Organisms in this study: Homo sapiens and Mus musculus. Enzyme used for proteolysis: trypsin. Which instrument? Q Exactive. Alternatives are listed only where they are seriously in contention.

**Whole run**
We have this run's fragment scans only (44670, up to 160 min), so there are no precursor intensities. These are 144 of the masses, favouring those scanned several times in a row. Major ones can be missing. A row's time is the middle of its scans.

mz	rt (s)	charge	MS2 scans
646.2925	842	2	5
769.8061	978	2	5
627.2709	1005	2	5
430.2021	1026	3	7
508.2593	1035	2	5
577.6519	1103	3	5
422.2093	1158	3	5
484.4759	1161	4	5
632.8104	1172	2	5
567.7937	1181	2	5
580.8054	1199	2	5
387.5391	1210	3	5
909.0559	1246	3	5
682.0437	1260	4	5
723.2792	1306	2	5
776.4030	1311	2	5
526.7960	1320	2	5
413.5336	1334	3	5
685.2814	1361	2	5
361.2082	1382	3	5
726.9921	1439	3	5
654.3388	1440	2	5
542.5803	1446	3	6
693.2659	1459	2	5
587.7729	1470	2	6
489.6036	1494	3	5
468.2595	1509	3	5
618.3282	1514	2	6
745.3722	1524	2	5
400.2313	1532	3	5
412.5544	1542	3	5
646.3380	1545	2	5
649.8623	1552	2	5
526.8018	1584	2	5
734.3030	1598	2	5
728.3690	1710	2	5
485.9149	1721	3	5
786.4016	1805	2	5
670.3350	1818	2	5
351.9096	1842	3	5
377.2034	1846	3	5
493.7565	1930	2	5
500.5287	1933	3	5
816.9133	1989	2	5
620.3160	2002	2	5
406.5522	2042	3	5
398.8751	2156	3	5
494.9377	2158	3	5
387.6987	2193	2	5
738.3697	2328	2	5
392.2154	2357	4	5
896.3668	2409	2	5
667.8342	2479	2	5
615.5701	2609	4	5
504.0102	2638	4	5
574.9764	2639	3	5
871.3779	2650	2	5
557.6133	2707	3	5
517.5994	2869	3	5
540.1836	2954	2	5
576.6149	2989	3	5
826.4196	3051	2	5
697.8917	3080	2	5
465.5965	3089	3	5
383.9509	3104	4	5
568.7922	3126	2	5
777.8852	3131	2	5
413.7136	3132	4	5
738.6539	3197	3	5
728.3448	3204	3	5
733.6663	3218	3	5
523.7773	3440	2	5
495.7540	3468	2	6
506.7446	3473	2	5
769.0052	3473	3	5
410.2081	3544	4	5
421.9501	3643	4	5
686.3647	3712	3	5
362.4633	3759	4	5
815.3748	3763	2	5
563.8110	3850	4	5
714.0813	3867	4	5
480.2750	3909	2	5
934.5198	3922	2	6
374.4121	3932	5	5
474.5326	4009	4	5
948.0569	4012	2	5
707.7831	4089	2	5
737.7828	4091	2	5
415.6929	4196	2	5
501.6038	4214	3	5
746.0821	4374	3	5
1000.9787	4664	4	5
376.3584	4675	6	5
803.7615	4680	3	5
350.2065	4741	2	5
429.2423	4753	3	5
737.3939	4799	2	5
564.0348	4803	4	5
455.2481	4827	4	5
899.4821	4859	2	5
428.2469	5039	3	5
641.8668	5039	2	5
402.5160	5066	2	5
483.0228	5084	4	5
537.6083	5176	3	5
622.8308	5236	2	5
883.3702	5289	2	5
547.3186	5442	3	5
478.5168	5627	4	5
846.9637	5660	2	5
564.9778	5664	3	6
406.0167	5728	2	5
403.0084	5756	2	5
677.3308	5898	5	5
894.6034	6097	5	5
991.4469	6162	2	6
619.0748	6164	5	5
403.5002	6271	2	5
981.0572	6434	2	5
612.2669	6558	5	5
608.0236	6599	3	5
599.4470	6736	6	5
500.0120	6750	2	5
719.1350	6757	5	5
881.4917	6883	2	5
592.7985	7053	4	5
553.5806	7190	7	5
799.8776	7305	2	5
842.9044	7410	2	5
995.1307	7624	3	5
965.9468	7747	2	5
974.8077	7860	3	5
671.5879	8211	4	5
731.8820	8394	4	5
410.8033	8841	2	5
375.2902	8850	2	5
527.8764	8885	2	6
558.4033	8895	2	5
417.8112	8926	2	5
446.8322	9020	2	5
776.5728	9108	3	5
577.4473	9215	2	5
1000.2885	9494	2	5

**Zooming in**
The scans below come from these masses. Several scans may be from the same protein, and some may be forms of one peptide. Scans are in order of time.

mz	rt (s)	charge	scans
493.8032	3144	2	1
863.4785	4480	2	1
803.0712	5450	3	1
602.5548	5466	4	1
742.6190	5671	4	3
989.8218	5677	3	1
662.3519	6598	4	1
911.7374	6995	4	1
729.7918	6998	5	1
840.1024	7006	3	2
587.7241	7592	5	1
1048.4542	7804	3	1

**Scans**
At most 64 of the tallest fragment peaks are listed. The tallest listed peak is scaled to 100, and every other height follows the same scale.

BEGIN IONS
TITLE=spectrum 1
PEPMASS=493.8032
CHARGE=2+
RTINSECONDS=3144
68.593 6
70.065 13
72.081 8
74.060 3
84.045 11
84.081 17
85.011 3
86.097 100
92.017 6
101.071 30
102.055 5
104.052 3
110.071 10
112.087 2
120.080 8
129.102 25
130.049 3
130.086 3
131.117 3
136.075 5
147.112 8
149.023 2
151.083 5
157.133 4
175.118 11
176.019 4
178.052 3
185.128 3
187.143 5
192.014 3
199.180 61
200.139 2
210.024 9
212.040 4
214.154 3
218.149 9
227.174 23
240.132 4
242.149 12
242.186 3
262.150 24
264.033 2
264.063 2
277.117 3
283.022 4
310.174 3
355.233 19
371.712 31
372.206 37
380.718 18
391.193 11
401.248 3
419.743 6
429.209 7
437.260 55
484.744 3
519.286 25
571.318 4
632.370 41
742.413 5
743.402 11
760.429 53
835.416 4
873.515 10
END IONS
Potential peptides: {"ILQLKESR": "confident, 99%"}
Source protein: Splicing factor 3B subunit 2 (SF3B2, Q13435)
Identified fragments:
mz,ion
84.05,E-18 immonium
84.08,K-17 immonium
86.10,L/I immonium
101.07,Q immonium
102.06,E immonium
112.09,R-17 immonium
175.12,y1
199.18,a2
214.15,internal-LQ-28
227.17,b2
242.15,internal-LQ
242.19,internal-LK
262.15,y2
355.23,b3
371.71,y6-18^2
372.21,y6-17^2
380.72,y6^2
391.19,y3
437.26,y7^2
519.29,y4
632.37,y5
742.41,y6-18
743.40,y6-17
760.43,y6
873.52,y7

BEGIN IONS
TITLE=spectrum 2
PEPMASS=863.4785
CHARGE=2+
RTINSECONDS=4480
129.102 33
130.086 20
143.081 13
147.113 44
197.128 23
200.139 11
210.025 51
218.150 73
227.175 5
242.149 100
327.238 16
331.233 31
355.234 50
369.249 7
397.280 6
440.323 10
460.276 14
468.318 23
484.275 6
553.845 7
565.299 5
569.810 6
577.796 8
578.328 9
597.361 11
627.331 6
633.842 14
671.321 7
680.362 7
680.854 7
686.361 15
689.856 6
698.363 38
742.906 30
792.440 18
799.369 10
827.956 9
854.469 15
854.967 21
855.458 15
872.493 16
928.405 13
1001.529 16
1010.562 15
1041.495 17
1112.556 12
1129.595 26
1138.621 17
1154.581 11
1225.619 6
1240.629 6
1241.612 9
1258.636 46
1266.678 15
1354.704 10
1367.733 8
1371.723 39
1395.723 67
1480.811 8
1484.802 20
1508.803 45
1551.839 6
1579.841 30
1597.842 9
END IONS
Potential peptides: {"AAVLLEQERQQEIAK": "confident, 99%"}
Source protein: Splicing factor 3B subunit 2 (SF3B2, Q13435)
Identified fragments:
mz,ion
129.10,y1-18
130.09,y1-17
143.08,b2
147.11,y1
200.14,y2-18
218.15,y2
227.18,internal-LL
242.15,b3
327.24,a4
331.23,y3
355.23,b4
397.28,internal-AVLL
440.32,a5
460.28,y4
468.32,b5
484.28,internal-LLEQ
565.30,y9^2
569.81,b10^2
597.36,b6
633.84,b11^2
686.36,y11^2
689.86,b12-17^2
698.36,b12^2
742.91,y12^2
792.44,y13^2
827.96,y14^2
854.97,parent-17^2
872.49,y7
1001.53,y8
1010.56,b9
1129.60,y9
1138.62,b10
1240.63,y10-18
1241.61,y10-17
1258.64,y10
1266.68,b11
1354.70,y11-17
1367.73,a12
1371.72,y11
1395.72,b12
1480.81,a13
1484.80,y12
1508.80,b13
1551.84,a14
1579.84,b14

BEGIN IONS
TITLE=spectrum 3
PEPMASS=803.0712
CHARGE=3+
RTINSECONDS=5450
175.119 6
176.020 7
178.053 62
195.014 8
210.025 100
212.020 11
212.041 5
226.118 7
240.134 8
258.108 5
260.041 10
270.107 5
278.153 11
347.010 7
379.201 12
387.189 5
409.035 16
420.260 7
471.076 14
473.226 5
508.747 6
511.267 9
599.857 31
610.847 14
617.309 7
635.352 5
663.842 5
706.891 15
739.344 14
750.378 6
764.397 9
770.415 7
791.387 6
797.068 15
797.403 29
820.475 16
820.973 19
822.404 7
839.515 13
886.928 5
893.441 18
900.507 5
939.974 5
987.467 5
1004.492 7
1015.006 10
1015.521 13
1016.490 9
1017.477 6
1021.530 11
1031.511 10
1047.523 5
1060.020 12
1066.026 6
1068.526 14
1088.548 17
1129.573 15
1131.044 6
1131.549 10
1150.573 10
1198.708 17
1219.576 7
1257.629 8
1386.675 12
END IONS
Potential peptides: {"TGIQEMREALQEKEEQKTMK": "confident, 99%"}
Source protein: Splicing factor 3B subunit 2 (SF3B2, Q13435)
Identified fragments:
mz,ion
278.15,y2
379.20,y3
387.19,internal-EKE
473.23,b8^2
508.75,b9^2
511.27,y8^2
635.35,y5
750.38,y18^3
764.40,y6
797.07,parent-18^3
797.40,parent-17^3
822.40,b14^2
886.93,b15^2
893.44,y7
939.97,y15^2
1004.49,y16^2
1015.01,b17^2
1016.49,b9
1021.53,y8
1060.02,y17-17^2
1068.53,y17^2
1129.57,b10
1131.04,b19^2
1131.55,b19^2 13C
1150.57,y9
1257.63,b11
1386.68,b12

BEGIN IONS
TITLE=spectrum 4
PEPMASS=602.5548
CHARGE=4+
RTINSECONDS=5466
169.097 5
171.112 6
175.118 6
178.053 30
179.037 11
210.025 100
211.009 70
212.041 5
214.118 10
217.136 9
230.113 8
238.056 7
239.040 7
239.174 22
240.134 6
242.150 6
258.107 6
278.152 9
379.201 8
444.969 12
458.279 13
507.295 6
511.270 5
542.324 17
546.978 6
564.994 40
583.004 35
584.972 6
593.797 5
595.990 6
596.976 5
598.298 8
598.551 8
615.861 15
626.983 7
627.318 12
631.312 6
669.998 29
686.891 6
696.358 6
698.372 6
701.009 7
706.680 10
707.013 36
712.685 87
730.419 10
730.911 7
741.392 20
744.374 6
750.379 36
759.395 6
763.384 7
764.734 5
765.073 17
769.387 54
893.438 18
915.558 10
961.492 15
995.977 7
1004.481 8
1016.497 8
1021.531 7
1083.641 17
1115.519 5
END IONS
The same neutral mass as scan 3, at another charge and at about the same time. The peaks in common include that scan's y2, y3, y7, y8, y8^2 and y18^3.
Potential peptides: {"TGIQEMREALQEKEEQKTMK": "confident, 99%"}
Source protein: Splicing factor 3B subunit 2 (SF3B2, Q13435)
Identified fragments:
mz,ion
278.15,y2
379.20,y3
507.30,y4
511.27,y8^2
598.30,parent-17^4
598.55,parent-17^4 13C
626.98,y15^3
627.32,y15^3 13C
631.31,y10-17^2
670.00,y16^3
696.36,y11^2
712.69,y17^3
750.38,y18^3
769.39,y19^3
893.44,y7
995.98,y16-17^2
1021.53,y8

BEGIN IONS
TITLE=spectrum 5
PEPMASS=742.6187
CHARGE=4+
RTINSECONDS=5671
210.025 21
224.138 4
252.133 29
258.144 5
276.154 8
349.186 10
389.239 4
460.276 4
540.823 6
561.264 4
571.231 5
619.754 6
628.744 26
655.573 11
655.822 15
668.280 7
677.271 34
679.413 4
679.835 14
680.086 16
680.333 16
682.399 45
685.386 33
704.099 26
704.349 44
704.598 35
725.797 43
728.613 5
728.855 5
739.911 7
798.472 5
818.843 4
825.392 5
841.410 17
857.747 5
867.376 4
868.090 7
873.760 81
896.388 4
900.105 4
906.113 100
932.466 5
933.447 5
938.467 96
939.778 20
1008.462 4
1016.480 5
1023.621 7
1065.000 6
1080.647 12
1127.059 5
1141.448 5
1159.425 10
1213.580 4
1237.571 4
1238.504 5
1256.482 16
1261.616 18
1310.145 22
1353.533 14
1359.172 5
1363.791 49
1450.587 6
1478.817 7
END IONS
Potential peptides: {"GPPPPPGDENREMDDPSVGPKIPQALEK": "confident, 99%"}
Source protein: Splicing factor 3B subunit 2 (SF3B2, Q13435)
Identified fragments:
mz,ion
224.14,a3
252.13,b3
258.14,y2-18
276.15,y2
349.19,b4
389.24,y3
460.28,y4
540.82,y10^2
561.26,internal-PPPPGD
679.84,y25^4
680.09,y25^4 13C
680.33,y25^4 13C2
682.40,y13^2
685.39,y6
704.10,y26^4
704.35,y26^4 13C
704.60,y26^4 13C2
739.91,y14^2
798.47,y7
841.41,y23^3
873.76,y24^3
906.11,y25^3
938.47,y26^3
1023.62,y9
1080.65,y10
1127.06,y20^2
1261.62,y23^2
1310.15,y24^2
1363.79,y13
1478.82,y14

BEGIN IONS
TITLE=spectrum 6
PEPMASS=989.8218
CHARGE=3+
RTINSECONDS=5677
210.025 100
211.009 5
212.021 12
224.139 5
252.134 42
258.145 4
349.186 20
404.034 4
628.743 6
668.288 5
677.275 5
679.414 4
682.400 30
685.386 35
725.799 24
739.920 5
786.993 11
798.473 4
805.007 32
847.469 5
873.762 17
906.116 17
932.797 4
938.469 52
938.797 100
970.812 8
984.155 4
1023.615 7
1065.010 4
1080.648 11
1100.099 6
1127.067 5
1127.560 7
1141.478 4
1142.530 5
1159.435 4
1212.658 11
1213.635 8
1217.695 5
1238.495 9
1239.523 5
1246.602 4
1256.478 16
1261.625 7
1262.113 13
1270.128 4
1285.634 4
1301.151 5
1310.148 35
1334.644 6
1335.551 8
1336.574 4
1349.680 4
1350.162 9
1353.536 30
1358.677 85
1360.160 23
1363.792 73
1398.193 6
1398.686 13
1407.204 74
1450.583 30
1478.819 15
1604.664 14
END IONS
Same neutral mass as scan 5, in a different charge state and at about the same time. Shared peaks include scan 5's y13^2, y14, y14^2, y20^2, y23^2, y24^2, y25^3 and y26^3.
Potential peptides: {"GPPPPPGDENREMDDPSVGPKIPQALEK": "fairly confident, 90%"}
Source protein: Splicing factor 3B subunit 2 (SF3B2, Q13435)
Identified fragments:
mz,ion
224.14,a3
252.13,b3
258.15,y2-18
349.19,b4
682.40,y13^2
685.39,y6
739.92,y14^2
798.47,y7
906.12,y25^3
938.47,y26^3
938.80,y26^3 13C
970.81,y27^3
984.16,parent-17^3
1023.62,y9
1080.65,y10
1127.07,y20^2
1127.56,y20^2 13C
1261.63,y23^2
1301.15,y24-18^2
1310.15,y24^2
1349.68,y25-18^2
1350.16,y25-17^2
1358.68,y25^2
1363.79,y13
1398.19,y26-18^2
1398.69,y26-17^2
1407.20,y26^2
1478.82,y14
1604.66,b15

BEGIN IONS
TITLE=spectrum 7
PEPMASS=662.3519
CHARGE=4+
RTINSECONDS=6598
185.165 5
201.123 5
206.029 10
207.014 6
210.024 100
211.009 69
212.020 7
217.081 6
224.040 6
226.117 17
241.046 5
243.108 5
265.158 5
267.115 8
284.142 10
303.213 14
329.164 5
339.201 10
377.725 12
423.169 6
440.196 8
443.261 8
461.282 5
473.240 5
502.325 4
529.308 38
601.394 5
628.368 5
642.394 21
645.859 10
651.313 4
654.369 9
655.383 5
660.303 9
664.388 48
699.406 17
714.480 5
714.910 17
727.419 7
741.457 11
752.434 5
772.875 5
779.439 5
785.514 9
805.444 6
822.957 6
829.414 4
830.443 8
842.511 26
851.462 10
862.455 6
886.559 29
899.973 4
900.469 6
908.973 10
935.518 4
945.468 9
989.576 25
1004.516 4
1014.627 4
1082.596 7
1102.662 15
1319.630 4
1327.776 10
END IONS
Potential peptides: {"KKIEEAMDGSETPQLFTVLPEKR": "confident, 99%"}
Source protein: Splicing factor 3B subunit 2 (SF3B2, Q13435)
Identified fragments:
mz,ion
201.12,internal-TV
217.08,internal-SE
226.12,internal-PQ
265.16,y4^2
303.21,y2
339.20,internal-PQL
443.26,y11^3
473.24,b8^2
529.31,y4
628.37,b5
642.39,y5
651.31,b12-18^2
655.38,y11-18^2
660.30,b12^2
664.39,y11^2
699.41,b6
714.91,y12^2
741.46,y6
772.88,b14^2
779.44,y13^2
822.96,y14^2
829.41,b15^2
830.44,b7
842.51,y7
851.46,y15^2
899.97,y16-18^2
900.47,y16-17^2
908.97,y16^2
945.47,b8
989.58,y8
1102.66,y9
1319.63,b12
1327.78,y11

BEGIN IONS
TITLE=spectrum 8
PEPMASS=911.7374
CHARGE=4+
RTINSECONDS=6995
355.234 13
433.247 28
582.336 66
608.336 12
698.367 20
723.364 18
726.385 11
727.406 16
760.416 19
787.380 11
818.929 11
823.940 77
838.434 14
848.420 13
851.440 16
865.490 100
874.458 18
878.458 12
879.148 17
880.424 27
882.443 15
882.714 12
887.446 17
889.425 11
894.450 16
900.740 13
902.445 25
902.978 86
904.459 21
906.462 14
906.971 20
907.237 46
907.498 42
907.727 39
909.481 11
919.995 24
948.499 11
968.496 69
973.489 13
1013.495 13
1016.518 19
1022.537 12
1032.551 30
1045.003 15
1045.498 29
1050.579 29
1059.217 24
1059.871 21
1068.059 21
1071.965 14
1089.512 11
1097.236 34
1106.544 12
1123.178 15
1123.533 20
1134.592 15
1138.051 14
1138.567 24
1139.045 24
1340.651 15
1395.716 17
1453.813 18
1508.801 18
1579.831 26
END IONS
Potential peptides: {"AAVLLEQERQQEIAKMGTPVPRPPQDMGQIGVR selected as M+1": "fairly confident, 90%"}
Source protein: Splicing factor 3B subunit 2 (SF3B2, Q13435)
Identified fragments:
mz,ion
355.23,b4
698.37,b12^2
760.42,y7
823.94,y15^2
874.46,y16^2
878.46,y24^3
894.45,y17-17^2
902.98,y17^2
906.97,parent-18^4
907.24,parent-17^4
920.00,b16^2
948.50,b17^2
968.50,y18^2
973.49,y26^3
1032.55,y19^2
1059.22,y28^3
1068.06,y20^2
1134.59,y30^3
1395.72,b12
1508.80,b13
1579.83,b14

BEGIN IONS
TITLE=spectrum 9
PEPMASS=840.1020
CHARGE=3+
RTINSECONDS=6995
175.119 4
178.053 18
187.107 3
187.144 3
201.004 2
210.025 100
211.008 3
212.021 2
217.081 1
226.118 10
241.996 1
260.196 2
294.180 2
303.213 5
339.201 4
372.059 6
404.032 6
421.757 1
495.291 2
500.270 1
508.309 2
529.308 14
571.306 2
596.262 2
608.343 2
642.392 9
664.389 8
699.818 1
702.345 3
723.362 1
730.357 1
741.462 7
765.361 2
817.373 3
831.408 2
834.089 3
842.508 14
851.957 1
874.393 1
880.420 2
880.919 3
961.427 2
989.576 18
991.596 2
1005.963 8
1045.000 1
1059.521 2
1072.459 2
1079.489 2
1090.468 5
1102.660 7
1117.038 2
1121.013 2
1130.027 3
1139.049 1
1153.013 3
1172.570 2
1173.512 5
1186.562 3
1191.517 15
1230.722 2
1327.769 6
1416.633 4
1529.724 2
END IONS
Compared with scan 7, the neutral mass is about 128.09 Da lighter. Recurring here: scan 7's y4, y5, y6, y7, y8, y9, y11 and y11^2. Moved by the same mass: scan 7's b5 to 500.27 (b4 here), b6 to 571.31 (b5 here), b7 to 702.35 (b6 here), b8 to 817.37 (b7 here), b12 to 1191.52 (b11 here).
Potential peptides: {"KIEEAMDGSETPQLFTVLPEKR": "confident, 99%"}
Source protein: Splicing factor 3B subunit 2 (SF3B2, Q13435)
Identified fragments:
mz,ion
175.12,y1
217.08,internal-SE
226.12,internal-PQ
303.21,y2
339.20,internal-PQL
421.76,y7^2
495.29,y8^2
500.27,b4
529.31,y4
571.31,b5
596.26,b11^2
642.39,y5
664.39,y11^2
699.82,b13-18^2
702.35,b6
741.46,y6
765.36,b14^2
817.37,b7
834.09,parent-18^3
842.51,y7
874.39,b8
880.42,b16-18^2
880.92,b16-18^2 13C
961.43,b9
989.58,y8
1072.46,b10-18
1090.47,b10
1102.66,y9
1139.05,y20^2
1173.51,b11-18
1191.52,b11
1230.72,y10
1327.77,y11
1416.63,b13
1529.72,b14

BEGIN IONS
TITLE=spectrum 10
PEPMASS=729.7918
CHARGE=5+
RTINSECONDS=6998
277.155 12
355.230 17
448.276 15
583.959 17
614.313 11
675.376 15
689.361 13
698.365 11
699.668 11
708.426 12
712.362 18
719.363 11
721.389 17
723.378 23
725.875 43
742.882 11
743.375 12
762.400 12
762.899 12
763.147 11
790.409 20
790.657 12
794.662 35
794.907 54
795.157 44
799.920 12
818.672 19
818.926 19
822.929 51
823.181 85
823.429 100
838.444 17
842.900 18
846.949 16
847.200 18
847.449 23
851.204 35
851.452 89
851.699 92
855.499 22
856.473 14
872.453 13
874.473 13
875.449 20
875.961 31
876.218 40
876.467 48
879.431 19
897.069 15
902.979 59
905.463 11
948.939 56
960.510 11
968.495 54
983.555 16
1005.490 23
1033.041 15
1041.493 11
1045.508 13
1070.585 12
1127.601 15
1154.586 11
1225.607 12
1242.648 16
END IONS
Potential peptides: {"AAVLLEQERQQEIAKMGTPVPRPPQDMGQIGVR selected as M+2": "tentative, 60%"}
Source protein: Splicing factor 3B subunit 2 (SF3B2, Q13435), if the peptide is right
Identified fragments:
mz,ion
355.23,b4
689.36,b12-18^2
698.37,b12^2
725.88,y13^2
743.38,y7-17
874.47,y16^2
875.45,y8
902.98,y17^2
968.50,y18^2

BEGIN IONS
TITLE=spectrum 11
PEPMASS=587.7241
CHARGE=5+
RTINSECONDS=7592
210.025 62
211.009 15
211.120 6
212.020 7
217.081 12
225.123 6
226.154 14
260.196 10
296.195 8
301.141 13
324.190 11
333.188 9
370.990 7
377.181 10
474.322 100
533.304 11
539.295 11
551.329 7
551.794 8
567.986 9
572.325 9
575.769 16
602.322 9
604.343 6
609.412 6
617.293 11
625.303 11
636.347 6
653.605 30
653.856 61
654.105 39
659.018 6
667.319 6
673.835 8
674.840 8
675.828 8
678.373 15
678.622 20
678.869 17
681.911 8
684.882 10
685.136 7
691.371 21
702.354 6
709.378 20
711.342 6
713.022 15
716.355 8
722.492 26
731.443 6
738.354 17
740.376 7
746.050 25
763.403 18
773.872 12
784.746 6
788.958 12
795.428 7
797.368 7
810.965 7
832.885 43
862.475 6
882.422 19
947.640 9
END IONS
Potential peptides: {"(pyro)-QLVARPDVVEMHDVTAQDPKLLVHLK": "fairly confident, 90%"}
Source protein: Splicing factor 3B subunit 2 (SF3B2, Q13435)
Identified fragments:
mz,ion
225.12,b2
260.20,y2
296.20,a3
324.19,b3
474.32,y8^2
551.33,b5
602.32,b11-18^2
609.41,y5
681.91,y12^2
722.49,y6
731.44,y13^2
763.40,b7
788.96,y14^2
795.43,y21^3
862.48,b8
947.64,y8

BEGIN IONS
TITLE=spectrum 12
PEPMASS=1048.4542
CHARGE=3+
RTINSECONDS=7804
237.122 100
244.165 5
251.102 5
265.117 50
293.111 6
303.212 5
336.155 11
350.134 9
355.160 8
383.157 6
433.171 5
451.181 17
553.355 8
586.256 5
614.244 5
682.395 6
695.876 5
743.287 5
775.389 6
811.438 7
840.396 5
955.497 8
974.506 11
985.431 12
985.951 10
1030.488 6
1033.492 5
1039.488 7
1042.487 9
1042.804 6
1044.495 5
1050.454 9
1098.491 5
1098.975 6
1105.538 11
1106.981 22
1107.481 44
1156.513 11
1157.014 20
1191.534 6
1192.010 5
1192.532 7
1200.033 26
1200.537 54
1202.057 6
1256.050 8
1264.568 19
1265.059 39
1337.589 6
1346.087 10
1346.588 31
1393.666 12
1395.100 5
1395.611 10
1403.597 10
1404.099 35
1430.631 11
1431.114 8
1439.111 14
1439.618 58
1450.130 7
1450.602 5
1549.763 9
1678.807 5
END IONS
Potential peptides: {"TYADYESVNEC(cam)MEGVC(cam)KMYEEHLKR selected as M+2": "confident, 99%"}
Source protein: Enhancer of rudimentary homolog (ERH, P84090)
Identified fragments:
mz,ion
237.12,a2
265.12,b2
293.11,internal-YE
303.21,y2
336.16,b3
350.13,internal-YAD
433.17,b4-18
451.18,b4
553.36,y4
614.24,b5
682.40,y5
743.29,b6
775.39,y12^2
811.44,y6
974.51,y7
985.43,y15^2
1105.54,y8
1106.98,y17^2
1107.48,y17^2 13C
1156.51,y18^2
1157.01,y18^2 13C
1200.03,y19^2
1200.54,y19^2 13C
1256.05,y20-17^2
1264.57,y20^2
1265.06,y20^2 13C
1346.09,y21^2
1346.59,y21^2 13C
1393.67,y10
1395.10,y22-17^2
1395.61,y22-17^2 13C
1403.60,y22^2
1404.10,y22^2 13C
1439.11,y23^2
1439.62,y23^2 13C
1549.76,y12
1678.81,y13

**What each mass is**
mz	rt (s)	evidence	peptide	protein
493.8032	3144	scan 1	ILQLKESR	SF3B2
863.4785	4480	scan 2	AAVLLEQERQQEIAK	SF3B2
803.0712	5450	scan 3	TGIQEMREALQEKEEQKTMK	SF3B2
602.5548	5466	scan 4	TGIQEMREALQEKEEQKTMK	SF3B2
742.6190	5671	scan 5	GPPPPPGDENREMDDPSVGPKIPQALEK	SF3B2
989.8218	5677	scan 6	GPPPPPGDENREMDDPSVGPKIPQALEK	SF3B2
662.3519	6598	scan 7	KKIEEAMDGSETPQLFTVLPEKR	SF3B2
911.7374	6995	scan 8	AAVLLEQERQQEIAKMGTPVPRPPQDMGQIGVR selected as M+1	SF3B2
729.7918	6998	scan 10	AAVLLEQERQQEIAKMGTPVPRPPQDMGQIGVR selected as M+2 (uncertain)	SF3B2, if the peptide is right
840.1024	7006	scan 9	KIEEAMDGSETPQLFTVLPEKR	SF3B2
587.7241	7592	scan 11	(pyro)-QLVARPDVVEMHDVTAQDPKLLVHLK	SF3B2
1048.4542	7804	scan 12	TYADYESVNEC(cam)MEGVC(cam)KMYEEHLKR selected as M+2	ERH

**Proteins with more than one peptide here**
- Scans 1, 2, 3, 4, 5, 6, 7, 8, 9 and 11: 8 peptides of Splicing factor 3B subunit 2 (SF3B2, Q13435). These scans cover residues 184-216, 248-283, 467-492, 531-550 and 769-791 of its 895 residues. Scan 10 may belong here too.